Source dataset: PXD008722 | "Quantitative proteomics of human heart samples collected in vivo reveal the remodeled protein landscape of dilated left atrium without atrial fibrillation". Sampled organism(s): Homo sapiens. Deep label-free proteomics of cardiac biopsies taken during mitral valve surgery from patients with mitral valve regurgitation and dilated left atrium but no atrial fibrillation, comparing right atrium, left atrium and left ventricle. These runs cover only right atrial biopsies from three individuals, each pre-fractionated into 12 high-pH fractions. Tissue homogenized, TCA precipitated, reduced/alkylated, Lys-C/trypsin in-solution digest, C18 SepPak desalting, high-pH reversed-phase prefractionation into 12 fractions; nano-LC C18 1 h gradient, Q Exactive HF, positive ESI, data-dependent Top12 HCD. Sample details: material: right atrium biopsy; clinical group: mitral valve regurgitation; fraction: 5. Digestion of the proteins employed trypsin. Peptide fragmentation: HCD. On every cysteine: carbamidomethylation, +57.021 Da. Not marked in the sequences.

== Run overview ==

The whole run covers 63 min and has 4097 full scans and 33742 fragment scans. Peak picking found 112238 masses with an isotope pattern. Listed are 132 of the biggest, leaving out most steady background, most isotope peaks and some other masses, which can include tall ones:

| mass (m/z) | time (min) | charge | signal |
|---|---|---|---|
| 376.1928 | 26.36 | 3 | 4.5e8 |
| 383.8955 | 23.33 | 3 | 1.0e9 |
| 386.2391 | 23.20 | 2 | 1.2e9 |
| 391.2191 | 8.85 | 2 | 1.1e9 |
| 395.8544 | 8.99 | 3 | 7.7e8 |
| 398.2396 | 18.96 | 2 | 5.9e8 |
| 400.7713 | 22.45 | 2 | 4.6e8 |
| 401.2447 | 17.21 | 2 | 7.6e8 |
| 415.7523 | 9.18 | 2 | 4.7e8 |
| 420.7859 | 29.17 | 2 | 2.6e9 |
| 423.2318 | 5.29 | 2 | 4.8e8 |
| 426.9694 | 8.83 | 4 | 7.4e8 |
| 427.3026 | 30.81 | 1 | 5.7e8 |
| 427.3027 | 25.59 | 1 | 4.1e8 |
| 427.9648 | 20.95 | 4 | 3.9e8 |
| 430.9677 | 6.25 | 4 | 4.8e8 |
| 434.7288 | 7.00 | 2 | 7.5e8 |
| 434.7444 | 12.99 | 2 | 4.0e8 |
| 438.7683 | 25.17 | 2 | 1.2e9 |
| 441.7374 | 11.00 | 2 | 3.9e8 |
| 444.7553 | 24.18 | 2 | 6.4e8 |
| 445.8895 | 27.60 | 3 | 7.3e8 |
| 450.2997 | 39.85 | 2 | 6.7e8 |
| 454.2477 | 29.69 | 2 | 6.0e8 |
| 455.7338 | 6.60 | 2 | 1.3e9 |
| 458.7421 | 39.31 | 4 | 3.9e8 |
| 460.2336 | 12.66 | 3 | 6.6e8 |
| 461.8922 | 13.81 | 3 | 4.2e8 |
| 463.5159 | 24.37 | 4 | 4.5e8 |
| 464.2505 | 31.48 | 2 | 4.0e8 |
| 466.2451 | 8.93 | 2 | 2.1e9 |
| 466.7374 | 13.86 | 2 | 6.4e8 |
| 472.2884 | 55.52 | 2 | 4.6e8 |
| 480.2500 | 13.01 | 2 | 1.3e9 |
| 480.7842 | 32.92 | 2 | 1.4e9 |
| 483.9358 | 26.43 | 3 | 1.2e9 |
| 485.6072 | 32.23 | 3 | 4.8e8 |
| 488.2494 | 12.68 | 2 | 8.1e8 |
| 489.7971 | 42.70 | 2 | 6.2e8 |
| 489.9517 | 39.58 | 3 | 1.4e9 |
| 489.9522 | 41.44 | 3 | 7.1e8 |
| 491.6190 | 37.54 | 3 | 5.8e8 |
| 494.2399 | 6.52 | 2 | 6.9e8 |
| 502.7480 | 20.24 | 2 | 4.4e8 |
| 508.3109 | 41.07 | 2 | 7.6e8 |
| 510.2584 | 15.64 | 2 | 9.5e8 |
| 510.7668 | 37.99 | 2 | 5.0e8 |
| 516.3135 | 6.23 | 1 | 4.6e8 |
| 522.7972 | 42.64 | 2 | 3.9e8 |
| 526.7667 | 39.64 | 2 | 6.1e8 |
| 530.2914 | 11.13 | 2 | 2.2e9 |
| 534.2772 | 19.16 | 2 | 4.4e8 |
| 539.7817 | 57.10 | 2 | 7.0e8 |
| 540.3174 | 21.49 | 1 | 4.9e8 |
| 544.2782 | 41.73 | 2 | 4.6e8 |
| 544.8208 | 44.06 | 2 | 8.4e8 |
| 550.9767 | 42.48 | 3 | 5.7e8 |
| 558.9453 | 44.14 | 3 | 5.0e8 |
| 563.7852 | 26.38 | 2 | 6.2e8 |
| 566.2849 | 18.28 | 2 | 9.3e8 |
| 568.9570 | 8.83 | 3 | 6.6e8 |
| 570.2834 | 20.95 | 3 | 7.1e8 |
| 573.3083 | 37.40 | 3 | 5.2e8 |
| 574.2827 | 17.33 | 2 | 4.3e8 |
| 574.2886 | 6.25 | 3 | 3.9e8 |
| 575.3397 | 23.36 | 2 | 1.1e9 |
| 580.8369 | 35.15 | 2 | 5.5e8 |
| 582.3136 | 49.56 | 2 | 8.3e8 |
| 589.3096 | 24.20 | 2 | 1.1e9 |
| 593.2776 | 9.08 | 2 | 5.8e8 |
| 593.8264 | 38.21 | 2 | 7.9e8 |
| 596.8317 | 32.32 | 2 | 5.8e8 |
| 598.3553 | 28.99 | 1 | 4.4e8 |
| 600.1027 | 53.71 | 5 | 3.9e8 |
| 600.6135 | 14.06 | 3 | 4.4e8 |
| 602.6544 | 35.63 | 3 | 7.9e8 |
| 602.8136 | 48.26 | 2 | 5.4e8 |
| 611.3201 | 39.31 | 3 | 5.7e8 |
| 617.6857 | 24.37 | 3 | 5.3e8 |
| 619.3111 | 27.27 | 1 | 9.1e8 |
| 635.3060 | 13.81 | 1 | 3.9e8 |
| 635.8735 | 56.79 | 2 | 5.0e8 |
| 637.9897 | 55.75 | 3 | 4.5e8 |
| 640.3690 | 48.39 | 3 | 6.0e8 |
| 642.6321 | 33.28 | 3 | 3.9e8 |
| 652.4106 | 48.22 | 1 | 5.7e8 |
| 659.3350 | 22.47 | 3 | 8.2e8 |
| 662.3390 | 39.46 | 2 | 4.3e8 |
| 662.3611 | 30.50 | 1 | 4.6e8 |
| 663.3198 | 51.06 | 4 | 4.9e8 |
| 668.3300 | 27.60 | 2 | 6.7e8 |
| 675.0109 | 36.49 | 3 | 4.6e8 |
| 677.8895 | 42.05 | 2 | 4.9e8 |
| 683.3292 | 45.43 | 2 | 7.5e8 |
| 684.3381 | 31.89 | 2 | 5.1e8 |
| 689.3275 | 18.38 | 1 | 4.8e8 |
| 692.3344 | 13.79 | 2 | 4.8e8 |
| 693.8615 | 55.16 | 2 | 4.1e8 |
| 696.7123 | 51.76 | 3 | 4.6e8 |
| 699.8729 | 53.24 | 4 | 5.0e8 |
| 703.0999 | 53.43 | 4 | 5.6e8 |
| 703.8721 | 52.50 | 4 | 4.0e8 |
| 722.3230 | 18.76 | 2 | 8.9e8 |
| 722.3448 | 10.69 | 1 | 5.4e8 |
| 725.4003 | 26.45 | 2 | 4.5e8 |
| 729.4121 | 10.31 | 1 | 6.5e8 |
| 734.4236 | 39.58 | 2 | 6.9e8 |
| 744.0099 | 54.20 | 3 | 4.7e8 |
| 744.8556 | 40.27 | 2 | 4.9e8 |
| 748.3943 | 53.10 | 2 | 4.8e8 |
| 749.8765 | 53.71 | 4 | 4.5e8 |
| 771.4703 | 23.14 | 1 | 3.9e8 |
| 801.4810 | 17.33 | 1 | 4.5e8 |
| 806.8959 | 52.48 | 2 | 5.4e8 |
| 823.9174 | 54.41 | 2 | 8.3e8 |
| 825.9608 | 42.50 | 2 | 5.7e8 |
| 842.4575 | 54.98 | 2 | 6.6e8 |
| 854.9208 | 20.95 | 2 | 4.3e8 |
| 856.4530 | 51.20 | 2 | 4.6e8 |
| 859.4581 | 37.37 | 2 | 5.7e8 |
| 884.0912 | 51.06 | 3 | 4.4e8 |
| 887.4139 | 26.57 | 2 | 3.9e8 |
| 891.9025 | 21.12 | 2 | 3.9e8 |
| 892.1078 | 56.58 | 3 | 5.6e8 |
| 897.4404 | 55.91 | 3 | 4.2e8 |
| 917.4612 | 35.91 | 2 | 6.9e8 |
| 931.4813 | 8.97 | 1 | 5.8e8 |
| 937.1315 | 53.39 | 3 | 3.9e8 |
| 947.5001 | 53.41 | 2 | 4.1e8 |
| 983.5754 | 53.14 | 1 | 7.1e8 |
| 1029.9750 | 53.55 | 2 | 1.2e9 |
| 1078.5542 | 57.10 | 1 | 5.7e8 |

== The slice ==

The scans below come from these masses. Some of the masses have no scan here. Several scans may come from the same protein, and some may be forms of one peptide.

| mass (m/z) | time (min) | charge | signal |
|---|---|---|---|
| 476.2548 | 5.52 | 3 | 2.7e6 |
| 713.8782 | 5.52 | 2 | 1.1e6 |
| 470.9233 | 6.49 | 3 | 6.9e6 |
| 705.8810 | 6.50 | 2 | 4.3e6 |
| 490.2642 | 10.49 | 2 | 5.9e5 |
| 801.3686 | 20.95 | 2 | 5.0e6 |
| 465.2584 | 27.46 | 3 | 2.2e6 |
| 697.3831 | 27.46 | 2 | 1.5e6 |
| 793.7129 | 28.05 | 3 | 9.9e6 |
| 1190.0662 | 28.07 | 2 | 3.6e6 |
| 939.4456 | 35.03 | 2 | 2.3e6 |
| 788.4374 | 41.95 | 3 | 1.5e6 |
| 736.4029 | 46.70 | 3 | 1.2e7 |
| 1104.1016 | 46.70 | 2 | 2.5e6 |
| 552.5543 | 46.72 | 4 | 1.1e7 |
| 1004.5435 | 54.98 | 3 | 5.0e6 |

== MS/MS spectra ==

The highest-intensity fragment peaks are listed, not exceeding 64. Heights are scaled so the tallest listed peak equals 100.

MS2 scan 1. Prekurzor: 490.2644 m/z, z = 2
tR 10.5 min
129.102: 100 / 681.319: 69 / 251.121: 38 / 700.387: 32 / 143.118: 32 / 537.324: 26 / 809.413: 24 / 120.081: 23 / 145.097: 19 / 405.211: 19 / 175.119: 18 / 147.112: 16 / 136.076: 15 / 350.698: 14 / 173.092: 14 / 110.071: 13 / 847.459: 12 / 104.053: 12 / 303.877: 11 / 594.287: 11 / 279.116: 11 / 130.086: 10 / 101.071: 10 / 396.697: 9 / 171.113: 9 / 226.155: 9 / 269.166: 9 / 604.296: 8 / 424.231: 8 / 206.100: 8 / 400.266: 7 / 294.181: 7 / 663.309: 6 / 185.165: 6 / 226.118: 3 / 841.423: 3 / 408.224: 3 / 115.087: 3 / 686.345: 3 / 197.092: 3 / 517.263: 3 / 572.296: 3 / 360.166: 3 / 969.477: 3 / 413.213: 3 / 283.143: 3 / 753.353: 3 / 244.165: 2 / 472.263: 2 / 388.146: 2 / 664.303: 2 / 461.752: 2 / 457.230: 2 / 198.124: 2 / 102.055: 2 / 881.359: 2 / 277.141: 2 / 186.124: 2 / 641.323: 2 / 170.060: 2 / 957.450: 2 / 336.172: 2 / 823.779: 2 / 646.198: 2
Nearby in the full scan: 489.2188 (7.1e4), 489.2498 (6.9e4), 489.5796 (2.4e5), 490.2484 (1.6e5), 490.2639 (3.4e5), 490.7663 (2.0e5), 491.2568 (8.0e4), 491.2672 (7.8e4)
ID: GLKSGENFK
Confidence in the match: 0.99
From: Electron transfer flavoprotein subunit alpha, mitochondrial (ETFA, P13804)
Peak identities:
129.102: 100 [y1-H2O] / 681.319: 69 [y6] / 251.121: 38 [unassigned] / 700.387: 32 [unassigned] / 143.118: 32 [a2] / 537.324: 26 [unassigned] / 809.413: 24 [y7] / 120.081: 23 [imm(F)] / 145.097: 19 [unassigned] / 405.211: 19 [y7^2] / 175.119: 18 [unassigned] / 147.112: 16 [y1] / 136.076: 15 [unassigned] / 350.698: 14 [unassigned] / 173.092: 14 [unassigned] / 110.071: 13 [unassigned] / 847.459: 12 [unassigned] / 104.053: 12 [unassigned] / 303.877: 11 [unassigned] / 594.287: 11 [y5] / 279.116: 11 [unassigned] / 130.086: 10 [y1-NH3] / 101.071: 10 [unassigned] / 396.697: 9 [y7-NH3^2] / 171.113: 9 [b2] / 226.155: 9 [unassigned] / 269.166: 9 [unassigned] / 604.296: 8 [unassigned] / 424.231: 8 [unassigned] / 206.100: 8 [unassigned] / 400.266: 7 [unassigned] / 294.181: 7 [y2] / 663.309: 6 [y6-H2O] / 185.165: 6 [unassigned] / 226.118: 3 [unassigned] / 841.423: 3 [unassigned] / 408.224: 3 [y3] / 115.087: 3 [unassigned] / 686.345: 3 [b7] / 197.092: 3 [unassigned] / 517.263: 3 [unassigned] / 572.296: 3 [unassigned] / 360.166: 3 [unassigned] / 969.477: 3 [unassigned] / 413.213: 3 [unassigned] / 283.143: 3 [unassigned] / 753.353: 3 [unassigned] / 244.165: 2 [unassigned] / 472.263: 2 [unassigned] / 388.146: 2 [int. SGEN] / 664.303: 2 [unassigned] / 461.752: 2 [y8^2] / 457.230: 2 [unassigned] / 198.124: 2 [unassigned] / 102.055: 2 [imm(E)] / 881.359: 2 [unassigned] / 277.141: 2 [unassigned] / 186.124: 2 [unassigned] / 641.323: 2 [unassigned] / 170.060: 2 [unassigned] / 957.450: 2 [unassigned] / 336.172: 2 [unassigned] / 823.779: 2 [unassigned] / 646.198: 2 [unassigned]

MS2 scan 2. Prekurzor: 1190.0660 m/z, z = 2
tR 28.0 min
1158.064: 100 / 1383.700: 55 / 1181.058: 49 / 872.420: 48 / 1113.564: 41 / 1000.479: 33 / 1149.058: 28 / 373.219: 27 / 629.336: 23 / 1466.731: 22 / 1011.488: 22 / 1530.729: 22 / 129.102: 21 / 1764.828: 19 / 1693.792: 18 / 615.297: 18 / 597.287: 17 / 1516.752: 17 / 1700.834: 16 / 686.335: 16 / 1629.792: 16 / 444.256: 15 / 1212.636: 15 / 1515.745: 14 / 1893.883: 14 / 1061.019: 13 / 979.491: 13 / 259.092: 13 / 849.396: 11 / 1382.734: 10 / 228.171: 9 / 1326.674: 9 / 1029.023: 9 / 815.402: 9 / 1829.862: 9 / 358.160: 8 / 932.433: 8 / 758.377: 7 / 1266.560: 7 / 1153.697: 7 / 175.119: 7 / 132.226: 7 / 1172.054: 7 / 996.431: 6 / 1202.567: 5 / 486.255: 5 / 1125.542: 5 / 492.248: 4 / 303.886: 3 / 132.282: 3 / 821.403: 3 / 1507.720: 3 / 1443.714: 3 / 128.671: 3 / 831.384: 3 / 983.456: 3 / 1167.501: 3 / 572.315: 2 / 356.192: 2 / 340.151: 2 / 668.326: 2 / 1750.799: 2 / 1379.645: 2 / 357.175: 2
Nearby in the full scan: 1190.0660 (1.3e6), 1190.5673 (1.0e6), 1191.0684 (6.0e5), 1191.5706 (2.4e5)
ID: EEVKEAYM(ox)GNVLQGGEGQAPTR
Confidence in the match: 0.99
From: Acetyl-CoA acetyltransferase, mitochondrial (ACAT1, P24752)
Peak identities:
1158.064: 100 [precursor-CH4SO^2] / 1383.700: 55 [y14] / 1181.058: 49 [precursor-H2O^2] / 872.420: 48 [y9] / 1113.564: 41 [y11] / 1000.479: 33 [y10] / 1149.058: 28 [unassigned] / 373.219: 27 [y3] / 629.336: 23 [y6] / 1466.731: 22 [y15-CH4SO] / 1011.488: 22 [y19^2] / 1530.729: 22 [y15] / 129.102: 21 [unassigned] / 1764.828: 19 [y17] / 1693.792: 18 [y16] / 615.297: 18 [b5] / 597.287: 17 [b5-H2O] / 1516.752: 17 [unassigned] / 1700.834: 16 [y17-CH4SO] / 686.335: 16 [b6] / 1629.792: 16 [y16-CH4SO] / 444.256: 15 [y4] / 1212.636: 15 [y12] / 1515.745: 14 [unassigned] / 1893.883: 14 [y18] / 1061.019: 13 [y20^2] / 979.491: 13 [y19-CH4SO^2] / 259.092: 13 [b2] / 849.396: 11 [b7] / 1382.734: 10 [unassigned] / 228.171: 9 [int. VK] / 1326.674: 9 [y13] / 1029.023: 9 [y20-CH4SO^2] / 815.402: 9 [y8] / 1829.862: 9 [unassigned] / 358.160: 8 [b3] / 932.433: 8 [b8-CH4SO] / 758.377: 7 [y7] / 1266.560: 7 [b11] / 1153.697: 7 [unassigned] / 175.119: 7 [y1] / 132.226: 7 [unassigned] / 1172.054: 7 [unassigned] / 996.431: 6 [b8] / 1202.567: 5 [b11-CH4SO] / 486.255: 5 [b4] / 1125.542: 5 [y21^2] / 492.248: 4 [int. KEAY] / 303.886: 3 [unassigned] / 132.282: 3 [unassigned] / 821.403: 3 [a7] / 1507.720: 3 [b13] / 1443.714: 3 [b13-CH4SO] / 128.671: 3 [unassigned] / 831.384: 3 [b7-H2O] / 983.456: 3 [y10-NH3] / 1167.501: 3 [b10] / 572.315: 2 [y5] / 356.192: 2 [y3-NH3] / 340.151: 2 [b3-H2O] / 668.326: 2 [b6-H2O] / 1750.799: 2 [b16] / 1379.645: 2 [b12] / 357.175: 2 [unassigned]

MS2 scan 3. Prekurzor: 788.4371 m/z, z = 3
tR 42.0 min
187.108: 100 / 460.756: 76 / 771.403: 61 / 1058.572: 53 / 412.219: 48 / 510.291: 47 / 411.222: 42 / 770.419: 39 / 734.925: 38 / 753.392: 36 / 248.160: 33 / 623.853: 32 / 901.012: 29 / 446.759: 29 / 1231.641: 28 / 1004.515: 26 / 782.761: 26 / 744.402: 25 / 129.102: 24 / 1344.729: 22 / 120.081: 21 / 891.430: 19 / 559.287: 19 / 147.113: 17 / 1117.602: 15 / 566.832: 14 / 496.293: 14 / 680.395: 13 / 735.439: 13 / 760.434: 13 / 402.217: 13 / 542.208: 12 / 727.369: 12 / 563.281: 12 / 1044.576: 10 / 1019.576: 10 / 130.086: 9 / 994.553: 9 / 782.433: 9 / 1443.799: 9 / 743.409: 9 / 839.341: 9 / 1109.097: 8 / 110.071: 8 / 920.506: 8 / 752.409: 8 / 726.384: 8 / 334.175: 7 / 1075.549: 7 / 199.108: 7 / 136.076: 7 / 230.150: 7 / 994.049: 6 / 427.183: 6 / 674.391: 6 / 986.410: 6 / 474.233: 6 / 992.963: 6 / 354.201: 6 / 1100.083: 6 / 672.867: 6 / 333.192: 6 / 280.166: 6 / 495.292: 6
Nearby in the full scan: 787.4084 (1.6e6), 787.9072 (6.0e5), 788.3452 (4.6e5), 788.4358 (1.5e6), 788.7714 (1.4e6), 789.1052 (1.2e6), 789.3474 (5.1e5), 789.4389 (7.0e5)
ID: RVVQHSNVVINLIGRDWETK
Confidence in the match: 0.99
From: NADH dehydrogenase [ubiquinone] 1 alpha subcomplex subunit 9, mitochondrial (NDUFA9, Q16795)
Peak identities:
187.108: 100 [unassigned] / 460.756: 76 [b8^2] / 771.403: 61 [unassigned] / 1058.572: 53 [b18^2] / 412.219: 48 [unassigned] / 510.291: 47 [b9^2] / 411.222: 42 [b7^2] / 770.419: 39 [unassigned] / 734.925: 38 [unassigned] / 753.392: 36 [unassigned] / 248.160: 33 [y2] / 623.853: 32 [b11^2] / 901.012: 29 [b16^2] / 446.759: 29 [unassigned] / 1231.641: 28 [y10] / 1004.515: 26 [y8] / 782.761: 26 [precursor-NH3^3] / 744.402: 25 [unassigned] / 129.102: 24 [y1-H2O] / 1344.729: 22 [y11] / 120.081: 21 [b2-NH3^2] / 891.430: 19 [y7] / 559.287: 19 [unassigned] / 147.113: 17 [y1] / 1117.602: 15 [y9] / 566.832: 14 [b10^2] / 496.293: 14 [unassigned] / 680.395: 13 [b12^2] / 735.439: 13 [unassigned] / 760.434: 13 [unassigned] / 402.217: 13 [b7-H2O^2] / 542.208: 12 [unassigned] / 727.369: 12 [unassigned] / 563.281: 12 [y4] / 1044.576: 10 [unassigned] / 1019.576: 10 [b9] / 130.086: 9 [y1-NH3] / 994.553: 9 [b17^2 iso1] / 782.433: 9 [precursor-H2O^3] / 1443.799: 9 [y12] / 743.409: 9 [unassigned] / 839.341: 9 [unassigned] / 1109.097: 8 [b19^2] / 110.071: 8 [imm(H)] / 920.506: 8 [b8] / 752.409: 8 [unassigned] / 726.384: 8 [unassigned] / 334.175: 7 [unassigned] / 1075.549: 7 [unassigned] / 199.108: 7 [unassigned] / 136.076: 7 [unassigned] / 230.150: 7 [y2-H2O] / 994.049: 6 [b17^2] / 427.183: 6 [unassigned] / 674.391: 6 [unassigned] / 986.410: 6 [unassigned] / 474.233: 6 [unassigned] / 992.963: 6 [unassigned] / 354.201: 6 [b6^2] / 1100.083: 6 [b19-H2O^2] / 672.867: 6 [y11^2] / 333.192: 6 [unassigned] / 280.166: 6 [unassigned] / 495.292: 6 [unassigned]

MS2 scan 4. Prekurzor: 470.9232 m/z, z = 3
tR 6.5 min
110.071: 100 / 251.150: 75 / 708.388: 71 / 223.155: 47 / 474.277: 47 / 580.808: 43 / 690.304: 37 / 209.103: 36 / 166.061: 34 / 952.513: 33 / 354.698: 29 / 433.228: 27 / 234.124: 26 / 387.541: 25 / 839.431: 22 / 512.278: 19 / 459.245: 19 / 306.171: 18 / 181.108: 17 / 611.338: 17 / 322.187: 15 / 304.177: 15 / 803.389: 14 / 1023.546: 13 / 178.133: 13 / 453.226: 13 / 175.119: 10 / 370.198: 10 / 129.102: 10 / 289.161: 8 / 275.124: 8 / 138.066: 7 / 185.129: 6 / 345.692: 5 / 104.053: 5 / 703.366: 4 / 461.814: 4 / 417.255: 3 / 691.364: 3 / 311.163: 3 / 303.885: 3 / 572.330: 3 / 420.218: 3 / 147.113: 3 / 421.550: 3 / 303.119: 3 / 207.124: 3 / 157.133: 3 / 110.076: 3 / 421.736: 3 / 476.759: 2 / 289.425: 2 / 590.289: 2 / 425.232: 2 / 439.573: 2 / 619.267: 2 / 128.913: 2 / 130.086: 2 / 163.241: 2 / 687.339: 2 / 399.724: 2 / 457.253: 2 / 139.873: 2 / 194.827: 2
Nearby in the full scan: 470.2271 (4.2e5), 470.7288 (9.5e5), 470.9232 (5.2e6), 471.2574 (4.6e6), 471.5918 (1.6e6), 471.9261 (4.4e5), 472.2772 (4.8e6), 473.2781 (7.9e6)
ID: LHHALMPHGKGGR
Confidence in the match: 0.99
From: NADH dehydrogenase [ubiquinone] 1 alpha subcomplex subunit 9, mitochondrial (NDUFA9, Q16795)
Peak identities:
110.071: 100 [imm(H)] / 251.150: 75 [b2] / 708.388: 71 [y7] / 223.155: 47 [a2] / 474.277: 47 [y5] / 580.808: 43 [y11^2] / 690.304: 37 [unassigned] / 209.103: 36 [int. HA] / 166.061: 34 [unassigned] / 952.513: 33 [y9] / 354.698: 29 [y7^2] / 433.228: 27 [y12^3] / 234.124: 26 [unassigned] / 387.541: 25 [y11^3] / 839.431: 22 [y8] / 512.278: 19 [y10^2] / 459.245: 19 [b4] / 306.171: 18 [y6^2] / 181.108: 17 [int. HA-CO] / 611.338: 17 [y6] / 322.187: 15 [int. HAL] / 304.177: 15 [unassigned] / 803.389: 14 [unassigned] / 1023.546: 13 [y10] / 178.133: 13 [unassigned] / 453.226: 13 [int. HALM] / 175.119: 10 [y1] / 370.198: 10 [b3-H2O] / 129.102: 10 [unassigned] / 289.161: 8 [y3] / 275.124: 8 [int. HH] / 138.066: 7 [unassigned] / 185.129: 6 [int. AL] / 345.692: 5 [unassigned] / 104.053: 5 [imm(M)] / 703.366: 4 [b6] / 461.814: 4 [unassigned] / 417.255: 3 [y4] / 691.364: 3 [y7-NH3] / 311.163: 3 [unassigned] / 303.885: 3 [unassigned] / 572.330: 3 [b5] / 420.218: 3 [y8^2] / 147.113: 3 [unassigned] / 421.550: 3 [unassigned] / 303.119: 3 [unassigned] / 207.124: 3 [unassigned] / 157.133: 3 [int. AL-CO] / 110.076: 3 [unassigned] / 421.736: 3 [unassigned] / 476.759: 2 [y9^2] / 289.425: 2 [unassigned] / 590.289: 2 [unassigned] / 425.232: 2 [unassigned] / 439.573: 2 [unassigned] / 619.267: 2 [unassigned] / 128.913: 2 [unassigned] / 130.086: 2 [unassigned] / 163.241: 2 [unassigned] / 687.339: 2 [unassigned] / 399.724: 2 [unassigned] / 457.253: 2 [y5-NH3] / 139.873: 2 [unassigned] / 194.827: 2 [unassigned]

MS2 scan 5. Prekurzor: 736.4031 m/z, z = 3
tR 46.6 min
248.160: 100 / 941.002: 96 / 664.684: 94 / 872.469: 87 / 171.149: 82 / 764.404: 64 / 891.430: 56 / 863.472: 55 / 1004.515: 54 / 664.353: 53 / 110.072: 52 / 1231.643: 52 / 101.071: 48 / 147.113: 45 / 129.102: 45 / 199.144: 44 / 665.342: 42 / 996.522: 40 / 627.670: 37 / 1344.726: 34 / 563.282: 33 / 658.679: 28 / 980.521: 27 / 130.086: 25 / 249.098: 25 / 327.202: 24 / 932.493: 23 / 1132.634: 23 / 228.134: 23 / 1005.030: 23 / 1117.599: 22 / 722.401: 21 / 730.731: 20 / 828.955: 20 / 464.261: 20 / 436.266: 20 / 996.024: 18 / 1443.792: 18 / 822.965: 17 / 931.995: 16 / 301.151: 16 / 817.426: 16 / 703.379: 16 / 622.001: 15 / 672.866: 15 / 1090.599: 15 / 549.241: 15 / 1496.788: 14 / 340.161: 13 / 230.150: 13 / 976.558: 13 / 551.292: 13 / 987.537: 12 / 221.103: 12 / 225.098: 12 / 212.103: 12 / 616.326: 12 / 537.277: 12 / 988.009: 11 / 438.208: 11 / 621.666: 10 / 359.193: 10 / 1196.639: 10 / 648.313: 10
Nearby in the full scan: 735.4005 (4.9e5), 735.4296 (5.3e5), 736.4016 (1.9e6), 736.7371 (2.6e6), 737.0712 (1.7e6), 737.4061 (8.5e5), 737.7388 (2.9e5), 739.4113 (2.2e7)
Against scan 3, the neutral mass is about 156.10 Da lighter. Shared peaks include that scan's y4, y7, y8, y9, y10, y11, y11^2 and y12. Moved by the same mass, divided by the ion's charge: that scan's b8 to 764.404 (b7 here), b9 to 863.472 (b8 here), b16^2 to 822.965 (b15^2 here), b18^2 to 980.521 (b17^2 here).
ID: VVQHSNVVINLIGRDWETK
Confidence in the match: 0.99
From: NADH dehydrogenase [ubiquinone] 1 alpha subcomplex subunit 9, mitochondrial (NDUFA9, Q16795)
Peak identities:
248.160: 100 [y2] / 941.002: 96 [y16^2] / 664.684: 94 [unassigned] / 872.469: 87 [y15^2] / 171.149: 82 [a2] / 764.404: 64 [b7] / 891.430: 56 [y7] / 863.472: 55 [b8] / 1004.515: 54 [y8] / 664.353: 53 [y11-NH3^2] / 110.072: 52 [imm(H)] / 1231.643: 52 [y10] / 101.071: 48 [imm(Q)] / 147.113: 45 [y1] / 129.102: 45 [y1-H2O] / 199.144: 44 [b2] / 665.342: 42 [b6] / 996.522: 40 [y17-NH3^2] / 627.670: 37 [y16^3] / 1344.726: 34 [y11] / 563.282: 33 [y4] / 658.679: 28 [unassigned] / 980.521: 27 [b17^2] / 130.086: 25 [y1-NH3] / 249.098: 25 [unassigned] / 327.202: 24 [b3] / 932.493: 23 [y16-NH3^2] / 1132.634: 23 [unassigned] / 228.134: 23 [int. VQ] / 1005.030: 23 [y17^2] / 1117.599: 22 [y9] / 722.401: 21 [y12^2] / 730.731: 20 [precursor-NH3^3] / 828.955: 20 [y14^2] / 464.261: 20 [b4] / 436.266: 20 [a4] / 996.024: 18 [y17-H2O^2] / 1443.792: 18 [y12] / 822.965: 17 [b15^2] / 931.995: 16 [y16-H2O^2] / 301.151: 16 [int. SNV] / 817.426: 16 [unassigned] / 703.379: 16 [y18^3] / 622.001: 15 [unassigned] / 672.866: 15 [y11^2] / 1090.599: 15 [b10] / 549.241: 15 [unassigned] / 1496.788: 14 [unassigned] / 340.161: 13 [unassigned] / 230.150: 13 [y2-H2O] / 976.558: 13 [b9] / 551.292: 13 [b5] / 987.537: 12 [unassigned] / 221.103: 12 [unassigned] / 225.098: 12 [int. HS] / 212.103: 12 [unassigned] / 616.326: 12 [y10^2] / 537.277: 12 [unassigned] / 988.009: 11 [unassigned] / 438.208: 11 [int. HSNV] / 621.666: 10 [unassigned] / 359.193: 10 [y3-H2O] / 1196.639: 10 [unassigned] / 648.313: 10 [b6-NH3]

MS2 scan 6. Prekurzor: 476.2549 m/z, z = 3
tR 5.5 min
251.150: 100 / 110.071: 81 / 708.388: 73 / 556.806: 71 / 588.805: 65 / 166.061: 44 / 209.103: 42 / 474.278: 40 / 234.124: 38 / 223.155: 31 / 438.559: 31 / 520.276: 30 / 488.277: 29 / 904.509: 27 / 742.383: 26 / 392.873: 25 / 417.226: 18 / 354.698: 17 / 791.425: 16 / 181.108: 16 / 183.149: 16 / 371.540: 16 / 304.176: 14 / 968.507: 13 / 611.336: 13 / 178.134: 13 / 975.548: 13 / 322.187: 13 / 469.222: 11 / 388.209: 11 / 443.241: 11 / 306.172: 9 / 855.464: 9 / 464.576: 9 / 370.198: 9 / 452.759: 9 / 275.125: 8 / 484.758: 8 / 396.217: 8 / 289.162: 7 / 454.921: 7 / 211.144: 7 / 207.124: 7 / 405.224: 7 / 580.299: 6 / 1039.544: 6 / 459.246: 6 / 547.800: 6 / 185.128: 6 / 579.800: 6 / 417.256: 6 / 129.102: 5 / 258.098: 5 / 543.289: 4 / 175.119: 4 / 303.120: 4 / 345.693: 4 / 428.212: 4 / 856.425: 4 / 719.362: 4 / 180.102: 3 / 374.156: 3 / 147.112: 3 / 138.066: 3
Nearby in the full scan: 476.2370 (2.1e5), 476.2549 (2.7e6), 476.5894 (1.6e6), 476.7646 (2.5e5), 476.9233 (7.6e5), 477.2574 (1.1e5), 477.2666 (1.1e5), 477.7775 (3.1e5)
Against scan 4, this peptide measures about 16.00 Da heavier. The peaks in common include that scan's y1, y3, y4, y5, y6, y6^2, y7 and y7^2. Moved by the same mass, divided by the ion's charge: that scan's b6 to 719.362, y8^2 to 428.212, y9 to 968.507, y9^2 to 484.758, y10 to 1039.544.
ID: LHHALM(ox)PHGKGGR
Confidence in the match: 0.99
From: NADH dehydrogenase [ubiquinone] 1 alpha subcomplex subunit 9, mitochondrial (NDUFA9, Q16795)
Peak identities:
251.150: 100 [b2] / 110.071: 81 [imm(H)] / 708.388: 73 [y7] / 556.806: 71 [y11-CH4SO^2] / 588.805: 65 [y11^2] / 166.061: 44 [unassigned] / 209.103: 42 [int. HA] / 474.278: 40 [y5] / 234.124: 38 [unassigned] / 223.155: 31 [a2] / 438.559: 31 [y12^3] / 520.276: 30 [y10^2] / 488.277: 29 [y10-CH4SO^2] / 904.509: 27 [y9-CH4SO] / 742.383: 26 [unassigned] / 392.873: 25 [y11^3] / 417.226: 18 [unassigned] / 354.698: 17 [y7^2] / 791.425: 16 [y8-CH4SO] / 181.108: 16 [int. HA-CO] / 183.149: 16 [unassigned] / 371.540: 16 [unassigned] / 304.176: 14 [unassigned] / 968.507: 13 [y9] / 611.336: 13 [y6] / 178.134: 13 [unassigned] / 975.548: 13 [y10-CH4SO] / 322.187: 13 [int. HAL] / 469.222: 11 [int. HALM(ox)] / 388.209: 11 [b3] / 443.241: 11 [unassigned] / 306.172: 9 [y6^2] / 855.464: 9 [unassigned] / 464.576: 9 [unassigned] / 370.198: 9 [b3-H2O] / 452.759: 9 [y9-CH4SO^2] / 275.125: 8 [int. HH] / 484.758: 8 [y9^2] / 396.217: 8 [y8-CH4SO^2] / 289.162: 7 [y3] / 454.921: 7 [precursor-CH4SO^3] / 211.144: 7 [unassigned] / 207.124: 7 [unassigned] / 405.224: 7 [unassigned] / 580.299: 6 [unassigned] / 1039.544: 6 [y10] / 459.246: 6 [b4] / 547.800: 6 [unassigned] / 185.128: 6 [int. AL] / 579.800: 6 [unassigned] / 417.256: 6 [y4] / 129.102: 5 [unassigned] / 258.098: 5 [unassigned] / 543.289: 4 [unassigned] / 175.119: 4 [y1] / 303.120: 4 [unassigned] / 345.693: 4 [unassigned] / 428.212: 4 [y8^2] / 856.425: 4 [unassigned] / 719.362: 4 [b6] / 180.102: 3 [unassigned] / 374.156: 3 [unassigned] / 147.112: 3 [unassigned] / 138.066: 3 [unassigned]

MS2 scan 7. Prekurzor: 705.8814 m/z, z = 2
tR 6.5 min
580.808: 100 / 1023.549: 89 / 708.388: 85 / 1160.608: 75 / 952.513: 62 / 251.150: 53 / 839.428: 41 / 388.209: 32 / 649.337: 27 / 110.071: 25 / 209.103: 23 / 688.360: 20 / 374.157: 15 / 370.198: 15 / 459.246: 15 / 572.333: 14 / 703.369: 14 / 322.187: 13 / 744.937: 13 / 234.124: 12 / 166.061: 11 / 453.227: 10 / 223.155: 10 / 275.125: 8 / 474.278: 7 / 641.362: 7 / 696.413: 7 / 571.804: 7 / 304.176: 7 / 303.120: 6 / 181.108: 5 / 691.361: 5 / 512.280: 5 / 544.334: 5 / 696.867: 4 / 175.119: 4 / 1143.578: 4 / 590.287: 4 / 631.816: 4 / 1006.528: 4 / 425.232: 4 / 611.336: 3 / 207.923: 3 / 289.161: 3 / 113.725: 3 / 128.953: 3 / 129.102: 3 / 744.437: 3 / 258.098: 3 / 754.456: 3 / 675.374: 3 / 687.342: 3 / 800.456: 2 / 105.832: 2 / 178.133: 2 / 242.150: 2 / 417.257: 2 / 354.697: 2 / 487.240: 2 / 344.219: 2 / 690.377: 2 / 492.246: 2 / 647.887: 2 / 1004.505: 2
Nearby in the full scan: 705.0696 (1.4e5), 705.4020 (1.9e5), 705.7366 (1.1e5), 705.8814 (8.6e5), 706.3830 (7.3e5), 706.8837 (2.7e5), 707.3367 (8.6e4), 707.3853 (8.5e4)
The same neutral mass as scan 4, in a different charge state and at about the same time. Shared peaks include that scan's y6, y7, y7^2, y8, y9, y10, y10^2 and y11^2.
ID: LHHALMPHGKGGR
Confidence in the match: 0.99
From: NADH dehydrogenase [ubiquinone] 1 alpha subcomplex subunit 9, mitochondrial (NDUFA9, Q16795)
Peak identities:
580.808: 100 [y11^2] / 1023.549: 89 [y10] / 708.388: 85 [y7] / 1160.608: 75 [y11] / 952.513: 62 [y9] / 251.150: 53 [b2] / 839.428: 41 [y8] / 388.209: 32 [b3] / 649.337: 27 [y12^2] / 110.071: 25 [imm(H)] / 209.103: 23 [int. HA] / 688.360: 20 [unassigned] / 374.157: 15 [unassigned] / 370.198: 15 [b3-H2O] / 459.246: 15 [b4] / 572.333: 14 [b5] / 703.369: 14 [b6] / 322.187: 13 [int. HAL] / 744.937: 13 [unassigned] / 234.124: 12 [unassigned] / 166.061: 11 [unassigned] / 453.227: 10 [int. HALM] / 223.155: 10 [a2] / 275.125: 8 [int. HH] / 474.278: 7 [y5] / 641.362: 7 [unassigned] / 696.413: 7 [unassigned] / 571.804: 7 [unassigned] / 304.176: 7 [unassigned] / 303.120: 6 [unassigned] / 181.108: 5 [int. HA-CO] / 691.361: 5 [y7-NH3] / 512.280: 5 [y10^2] / 544.334: 5 [a5] / 696.867: 4 [unassigned] / 175.119: 4 [y1] / 1143.578: 4 [y11-NH3] / 590.287: 4 [unassigned] / 631.816: 4 [unassigned] / 1006.528: 4 [y10-NH3] / 425.232: 4 [unassigned] / 611.336: 3 [y6] / 207.923: 3 [unassigned] / 289.161: 3 [y3] / 113.725: 3 [unassigned] / 128.953: 3 [unassigned] / 129.102: 3 [unassigned] / 744.437: 3 [unassigned] / 258.098: 3 [unassigned] / 754.456: 3 [unassigned] / 675.374: 3 [a6] / 687.342: 3 [unassigned] / 800.456: 2 [unassigned] / 105.832: 2 [unassigned] / 178.133: 2 [unassigned] / 242.150: 2 [unassigned] / 417.257: 2 [y4] / 354.697: 2 [y7^2] / 487.240: 2 [unassigned] / 344.219: 2 [unassigned] / 690.377: 2 [unassigned] / 492.246: 2 [unassigned] / 647.887: 2 [unassigned] / 1004.505: 2 [unassigned]

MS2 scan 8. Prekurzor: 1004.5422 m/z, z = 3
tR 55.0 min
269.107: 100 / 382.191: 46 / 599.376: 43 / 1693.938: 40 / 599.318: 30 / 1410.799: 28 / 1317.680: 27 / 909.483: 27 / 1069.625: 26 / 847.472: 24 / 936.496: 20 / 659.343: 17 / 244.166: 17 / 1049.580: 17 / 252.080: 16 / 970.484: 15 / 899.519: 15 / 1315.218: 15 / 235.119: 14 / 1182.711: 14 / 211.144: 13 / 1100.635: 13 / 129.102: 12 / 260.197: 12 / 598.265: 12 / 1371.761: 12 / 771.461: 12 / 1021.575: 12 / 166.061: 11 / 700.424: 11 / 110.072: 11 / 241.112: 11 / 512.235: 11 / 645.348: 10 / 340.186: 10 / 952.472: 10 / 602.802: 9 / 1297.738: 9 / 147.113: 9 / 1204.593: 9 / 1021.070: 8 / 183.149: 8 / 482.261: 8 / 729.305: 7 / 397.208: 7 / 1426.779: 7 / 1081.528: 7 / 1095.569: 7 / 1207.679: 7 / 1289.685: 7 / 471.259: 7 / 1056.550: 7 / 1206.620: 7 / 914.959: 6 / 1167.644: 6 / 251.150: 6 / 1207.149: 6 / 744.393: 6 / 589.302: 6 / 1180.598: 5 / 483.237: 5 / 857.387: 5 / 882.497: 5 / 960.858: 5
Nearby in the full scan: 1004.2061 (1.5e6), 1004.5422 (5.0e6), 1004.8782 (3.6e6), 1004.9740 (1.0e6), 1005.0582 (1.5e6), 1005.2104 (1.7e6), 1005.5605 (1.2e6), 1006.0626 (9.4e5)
ID: MHITDMKLPHLPGLEDLGIQATPLELK with an M+1 precursor
Confidence in the match: 0.99
From: NADH dehydrogenase [ubiquinone] 1 alpha subcomplex subunit 9, mitochondrial (NDUFA9, Q16795)
Peak identities:
269.107: 100 [b2] / 382.191: 46 [b3] / 599.376: 43 [y5] / 1693.938: 40 [y16] / 599.318: 30 [unassigned] / 1410.799: 28 [unassigned] / 1317.680: 27 [b11] / 909.483: 27 [unassigned] / 1069.625: 26 [y10] / 847.472: 24 [y16^2] / 936.496: 20 [unassigned] / 659.343: 17 [b11^2] / 244.166: 17 [unassigned] / 1049.580: 17 [unassigned] / 252.080: 16 [unassigned] / 970.484: 15 [b8] / 899.519: 15 [y8] / 1315.218: 15 [y24^2] / 235.119: 14 [int. PH] / 1182.711: 14 [y11] / 211.144: 13 [int. LP] / 1100.635: 13 [unassigned] / 129.102: 12 [y1-H2O] / 260.197: 12 [y2] / 598.265: 12 [b5] / 1371.761: 12 [y25^2] / 771.461: 12 [y7] / 1021.575: 12 [y19^2 iso1] / 166.061: 11 [unassigned] / 700.424: 11 [y6] / 110.072: 11 [imm(H)] / 241.112: 11 [a2] / 512.235: 11 [int. PGLED] / 645.348: 10 [unassigned] / 340.186: 10 [int. PLE] / 952.472: 10 [b8-H2O] / 602.802: 9 [b10^2] / 1297.738: 9 [y12] / 147.113: 9 [y1] / 1204.593: 9 [b10] / 1021.070: 8 [y19^2] / 183.149: 8 [int. LP-CO] / 482.261: 8 [unassigned] / 729.305: 7 [b6] / 397.208: 7 [int. PGLE] / 1426.779: 7 [y13] / 1081.528: 7 [unassigned] / 1095.569: 7 [unassigned] / 1207.679: 7 [unassigned] / 1289.685: 7 [a11] / 471.259: 7 [unassigned] / 1056.550: 7 [b19^2] / 1206.620: 7 [b22^2] / 914.959: 6 [b16^2] / 1167.644: 6 [unassigned] / 251.150: 6 [int. HI] / 1207.149: 6 [unassigned] / 744.393: 6 [unassigned] / 589.302: 6 [unassigned] / 1180.598: 5 [unassigned] / 483.237: 5 [b4] / 857.387: 5 [unassigned] / 882.497: 5 [y8-NH3] / 960.858: 5 [unassigned]

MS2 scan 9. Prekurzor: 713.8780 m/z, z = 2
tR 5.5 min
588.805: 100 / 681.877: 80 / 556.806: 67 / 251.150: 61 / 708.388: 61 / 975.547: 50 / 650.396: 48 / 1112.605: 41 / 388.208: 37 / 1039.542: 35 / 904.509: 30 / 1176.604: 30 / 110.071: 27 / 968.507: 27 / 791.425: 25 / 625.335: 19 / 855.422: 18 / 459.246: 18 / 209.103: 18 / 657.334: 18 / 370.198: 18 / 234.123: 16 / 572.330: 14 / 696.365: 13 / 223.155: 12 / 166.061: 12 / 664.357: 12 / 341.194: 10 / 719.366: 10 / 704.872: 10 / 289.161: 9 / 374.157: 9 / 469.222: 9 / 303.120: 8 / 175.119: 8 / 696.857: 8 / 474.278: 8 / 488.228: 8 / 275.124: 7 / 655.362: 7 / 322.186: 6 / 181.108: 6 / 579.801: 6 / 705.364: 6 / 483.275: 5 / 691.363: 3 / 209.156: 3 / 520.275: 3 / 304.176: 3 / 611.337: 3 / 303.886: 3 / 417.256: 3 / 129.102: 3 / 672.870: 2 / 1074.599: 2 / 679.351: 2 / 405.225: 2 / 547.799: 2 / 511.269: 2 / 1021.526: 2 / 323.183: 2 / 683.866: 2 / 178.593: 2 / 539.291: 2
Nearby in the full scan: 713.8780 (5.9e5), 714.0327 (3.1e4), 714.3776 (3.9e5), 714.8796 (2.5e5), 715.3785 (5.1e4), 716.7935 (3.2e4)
Same neutral mass as scan 6, at another charge and at about the same time. Shared peaks include scan 6's y4, y5, y6, y7, y9, y10, y10^2 and y11^2.
ID: LHHALM(ox)PHGKGGR
Confidence in the match: 0.99
From: NADH dehydrogenase [ubiquinone] 1 alpha subcomplex subunit 9, mitochondrial (NDUFA9, Q16795)
Peak identities:
588.805: 100 [y11^2] / 681.877: 80 [precursor-CH4SO^2] / 556.806: 67 [y11-CH4SO^2] / 251.150: 61 [b2] / 708.388: 61 [y7] / 975.547: 50 [y10-CH4SO] / 650.396: 48 [unassigned] / 1112.605: 41 [y11-CH4SO] / 388.208: 37 [b3] / 1039.542: 35 [y10] / 904.509: 30 [y9-CH4SO] / 1176.604: 30 [y11] / 110.071: 27 [imm(H)] / 968.507: 27 [y9] / 791.425: 25 [y8-CH4SO] / 625.335: 19 [y12-CH4SO^2] / 855.422: 18 [y8] / 459.246: 18 [b4] / 209.103: 18 [int. HA] / 657.334: 18 [y12^2] / 370.198: 18 [b3-H2O] / 234.123: 16 [unassigned] / 572.330: 14 [b5] / 696.365: 13 [unassigned] / 223.155: 12 [a2] / 166.061: 12 [unassigned] / 664.357: 12 [unassigned] / 341.194: 10 [unassigned] / 719.366: 10 [b6] / 704.872: 10 [precursor-H2O^2] / 289.161: 9 [y3] / 374.157: 9 [unassigned] / 469.222: 9 [int. HALM(ox)] / 303.120: 8 [unassigned] / 175.119: 8 [y1] / 696.857: 8 [unassigned] / 474.278: 8 [y5] / 488.228: 8 [unassigned] / 275.124: 7 [int. HH] / 655.362: 7 [b6-CH4SO] / 322.186: 6 [int. HAL] / 181.108: 6 [int. HA-CO] / 579.801: 6 [unassigned] / 705.364: 6 [precursor-NH3^2] / 483.275: 5 [unassigned] / 691.363: 3 [y7-NH3] / 209.156: 3 [unassigned] / 520.275: 3 [y10^2] / 304.176: 3 [unassigned] / 611.337: 3 [y6] / 303.886: 3 [unassigned] / 417.256: 3 [y4] / 129.102: 3 [unassigned] / 672.870: 2 [unassigned] / 1074.599: 2 [b10-CH4SO] / 679.351: 2 [unassigned] / 405.225: 2 [unassigned] / 547.799: 2 [unassigned] / 511.269: 2 [unassigned] / 1021.526: 2 [unassigned] / 323.183: 2 [int. HGK] / 683.866: 2 [unassigned] / 178.593: 2 [unassigned] / 539.291: 2 [unassigned]

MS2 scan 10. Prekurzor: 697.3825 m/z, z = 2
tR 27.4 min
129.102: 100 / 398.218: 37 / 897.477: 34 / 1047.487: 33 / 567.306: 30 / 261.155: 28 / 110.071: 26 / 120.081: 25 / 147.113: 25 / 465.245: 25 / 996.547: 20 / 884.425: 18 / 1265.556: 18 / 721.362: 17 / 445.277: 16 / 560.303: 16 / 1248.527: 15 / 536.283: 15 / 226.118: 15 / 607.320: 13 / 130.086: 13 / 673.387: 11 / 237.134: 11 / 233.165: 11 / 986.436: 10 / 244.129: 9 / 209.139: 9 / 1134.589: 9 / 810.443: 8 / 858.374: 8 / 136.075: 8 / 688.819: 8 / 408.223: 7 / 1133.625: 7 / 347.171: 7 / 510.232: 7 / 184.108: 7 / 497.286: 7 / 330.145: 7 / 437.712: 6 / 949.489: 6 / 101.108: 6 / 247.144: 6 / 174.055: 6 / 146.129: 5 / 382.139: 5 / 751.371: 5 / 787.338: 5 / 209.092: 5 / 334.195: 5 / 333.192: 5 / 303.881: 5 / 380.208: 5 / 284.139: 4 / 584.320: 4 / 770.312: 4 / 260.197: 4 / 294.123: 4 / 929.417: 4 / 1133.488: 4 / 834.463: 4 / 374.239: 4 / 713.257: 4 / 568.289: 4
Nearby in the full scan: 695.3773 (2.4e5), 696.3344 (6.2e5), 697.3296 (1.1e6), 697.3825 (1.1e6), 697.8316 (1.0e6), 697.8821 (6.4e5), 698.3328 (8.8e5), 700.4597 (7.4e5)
ID: FIHVSHLN(deam)ANIK
Confidence in the match: 0.99
From: NADH dehydrogenase [ubiquinone] 1 alpha subcomplex subunit 9, mitochondrial (NDUFA9, Q16795)
Peak identities:
129.102: 100 [y1-H2O] / 398.218: 37 [b3] / 897.477: 34 [y8] / 1047.487: 33 [unassigned] / 567.306: 30 [y10^2] / 261.155: 28 [unassigned] / 110.071: 26 [imm(H)] / 120.081: 25 [imm(F)] / 147.113: 25 [y1] / 465.245: 25 [unassigned] / 996.547: 20 [y9] / 884.425: 18 [unassigned] / 1265.556: 18 [unassigned] / 721.362: 17 [unassigned] / 445.277: 16 [y4] / 560.303: 16 [y5] / 1248.527: 15 [unassigned] / 536.283: 15 [unassigned] / 226.118: 15 [unassigned] / 607.320: 13 [unassigned] / 130.086: 13 [y1-NH3] / 673.387: 11 [y6] / 237.134: 11 [int. HV] / 233.165: 11 [a2] / 986.436: 10 [unassigned] / 244.129: 9 [unassigned] / 209.139: 9 [int. HV-CO] / 1134.589: 9 [unassigned] / 810.443: 8 [y7] / 858.374: 8 [unassigned] / 136.075: 8 [unassigned] / 688.819: 8 [unassigned] / 408.223: 7 [unassigned] / 1133.625: 7 [unassigned] / 347.171: 7 [unassigned] / 510.232: 7 [unassigned] / 184.108: 7 [unassigned] / 497.286: 7 [b4] / 330.145: 7 [unassigned] / 437.712: 6 [unassigned] / 949.489: 6 [b8] / 101.108: 6 [imm(K)] / 247.144: 6 [unassigned] / 174.055: 6 [unassigned] / 146.129: 5 [unassigned] / 382.139: 5 [unassigned] / 751.371: 5 [unassigned] / 787.338: 5 [unassigned] / 209.092: 5 [unassigned] / 334.195: 5 [unassigned] / 333.192: 5 [unassigned] / 303.881: 5 [unassigned] / 380.208: 5 [b3-H2O] / 284.139: 4 [unassigned] / 584.320: 4 [b5] / 770.312: 4 [unassigned] / 260.197: 4 [y2] / 294.123: 4 [unassigned] / 929.417: 4 [unassigned] / 1133.488: 4 [unassigned] / 834.463: 4 [b7] / 374.239: 4 [y3] / 713.257: 4 [unassigned] / 568.289: 4 [unassigned]

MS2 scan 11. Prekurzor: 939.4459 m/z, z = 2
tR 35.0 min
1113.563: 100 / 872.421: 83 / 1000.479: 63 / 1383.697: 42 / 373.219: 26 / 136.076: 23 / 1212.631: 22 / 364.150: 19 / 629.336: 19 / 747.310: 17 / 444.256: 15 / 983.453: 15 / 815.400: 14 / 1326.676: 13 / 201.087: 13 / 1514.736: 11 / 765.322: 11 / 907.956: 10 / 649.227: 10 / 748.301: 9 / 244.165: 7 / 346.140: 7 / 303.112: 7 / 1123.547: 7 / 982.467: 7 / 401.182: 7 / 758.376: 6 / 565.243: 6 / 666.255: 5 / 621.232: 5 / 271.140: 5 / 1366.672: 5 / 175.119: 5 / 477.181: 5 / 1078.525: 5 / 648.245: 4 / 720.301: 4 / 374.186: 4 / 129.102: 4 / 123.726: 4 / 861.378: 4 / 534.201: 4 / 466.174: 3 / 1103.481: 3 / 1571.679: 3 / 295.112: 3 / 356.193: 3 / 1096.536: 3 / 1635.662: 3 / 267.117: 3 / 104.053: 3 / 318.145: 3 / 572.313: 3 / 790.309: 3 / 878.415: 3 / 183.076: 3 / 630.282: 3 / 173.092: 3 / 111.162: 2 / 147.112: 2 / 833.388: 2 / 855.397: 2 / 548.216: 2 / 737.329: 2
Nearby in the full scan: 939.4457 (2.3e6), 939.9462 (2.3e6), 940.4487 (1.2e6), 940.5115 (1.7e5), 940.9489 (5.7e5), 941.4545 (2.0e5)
Relative to scan 2, the neutral mass is about 501.24 Da lighter. The peaks in common include scan 2's y7, y8, y9, y10, y11, y12, y13 and y14. Moved by the same mass: that scan's b10 to 666.255 (b6 here), b11 to 765.322 (b7 here), b12 to 878.415 (b8 here).
ID: EAYMGNVLQGGEGQAPTR
Confidence in the match: 0.99
From: Acetyl-CoA acetyltransferase, mitochondrial (ACAT1, P24752)
Peak identities:
1113.563: 100 [y11] / 872.421: 83 [y9] / 1000.479: 63 [y10] / 1383.697: 42 [y14] / 373.219: 26 [y3] / 136.076: 23 [imm(Y)] / 1212.631: 22 [y12] / 364.150: 19 [b3] / 629.336: 19 [y6] / 747.310: 17 [b7-H2O] / 444.256: 15 [y4] / 983.453: 15 [y10-NH3] / 815.400: 14 [y8] / 1326.676: 13 [y13] / 201.087: 13 [b2] / 1514.736: 11 [y15] / 765.322: 11 [b7] / 907.956: 10 [unassigned] / 649.227: 10 [b6-NH3] / 748.301: 9 [b7-NH3] / 244.165: 7 [unassigned] / 346.140: 7 [b3-H2O] / 303.112: 7 [int. MGN] / 1123.547: 7 [unassigned] / 982.467: 7 [y10-H2O] / 401.182: 7 [unassigned] / 758.376: 6 [y7] / 565.243: 6 [unassigned] / 666.255: 5 [b6] / 621.232: 5 [unassigned] / 271.140: 5 [int. GNV] / 1366.672: 5 [y14-NH3] / 175.119: 5 [y1] / 477.181: 5 [b4-H2O] / 1078.525: 5 [unassigned] / 648.245: 4 [b6-H2O] / 720.301: 4 [unassigned] / 374.186: 4 [unassigned] / 129.102: 4 [unassigned] / 123.726: 4 [unassigned] / 861.378: 4 [b8-NH3] / 534.201: 4 [b5-H2O] / 466.174: 3 [int. YMGN] / 1103.481: 3 [b11-NH3] / 1571.679: 3 [unassigned] / 295.112: 3 [int. YM] / 356.193: 3 [y3-NH3] / 1096.536: 3 [y11-NH3] / 1635.662: 3 [unassigned] / 267.117: 3 [int. YM-CO] / 104.053: 3 [imm(M)] / 318.145: 3 [unassigned] / 572.313: 3 [y5] / 790.309: 3 [unassigned] / 878.415: 3 [b8] / 183.076: 3 [b2-H2O] / 630.282: 3 [unassigned] / 173.092: 3 [a2] / 111.162: 2 [unassigned] / 147.112: 2 [unassigned] / 833.388: 2 [unassigned] / 855.397: 2 [y9-NH3] / 548.216: 2 [unassigned] / 737.329: 2 [a7]

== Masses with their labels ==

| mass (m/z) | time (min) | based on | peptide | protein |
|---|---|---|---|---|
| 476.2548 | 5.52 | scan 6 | LHHALM(ox)PHGKGGR | NDUFA9 |
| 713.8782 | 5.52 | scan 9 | LHHALM(ox)PHGKGGR | NDUFA9 |
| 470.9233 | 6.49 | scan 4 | LHHALMPHGKGGR | NDUFA9 |
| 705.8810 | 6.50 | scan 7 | LHHALMPHGKGGR | NDUFA9 |
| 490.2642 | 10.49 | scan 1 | GLKSGENFK | ETFA |
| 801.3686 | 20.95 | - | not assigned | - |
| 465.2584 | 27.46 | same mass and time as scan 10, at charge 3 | FIHVSHLN(deam)ANIK | NDUFA9 |
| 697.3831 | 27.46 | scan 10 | FIHVSHLN(deam)ANIK | NDUFA9 |
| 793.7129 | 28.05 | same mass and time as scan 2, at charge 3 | EEVKEAYM(ox)GNVLQGGEGQAPTR | ACAT1 |
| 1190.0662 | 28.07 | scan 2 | EEVKEAYM(ox)GNVLQGGEGQAPTR | ACAT1 |
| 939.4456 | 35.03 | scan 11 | EAYMGNVLQGGEGQAPTR | ACAT1 |
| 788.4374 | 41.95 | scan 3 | RVVQHSNVVINLIGRDWETK | NDUFA9 |
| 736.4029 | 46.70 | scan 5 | VVQHSNVVINLIGRDWETK | NDUFA9 |
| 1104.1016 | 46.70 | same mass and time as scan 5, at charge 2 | VVQHSNVVINLIGRDWETK | NDUFA9 |
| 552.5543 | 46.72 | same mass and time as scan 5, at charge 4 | VVQHSNVVINLIGRDWETK | NDUFA9 |
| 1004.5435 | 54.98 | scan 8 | MHITDMKLPHLPGLEDLGIQATPLELK with an M+1 precursor | NDUFA9 |

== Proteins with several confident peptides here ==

- Scans 2 and 11: 2 peptides of Acetyl-CoA acetyltransferase, mitochondrial (ACAT1, P24752). These scans cover residues 84-105 of its 427 residues.
- Scans 3, 4, 5, 6, 7, 8, 9 and 10: 5 peptides of NADH dehydrogenase [ubiquinone] 1 alpha subcomplex subunit 9, mitochondrial (NDUFA9, Q16795). These scans cover residues 36-48, 118-137, 164-175 and 322-348 of its 377 residues.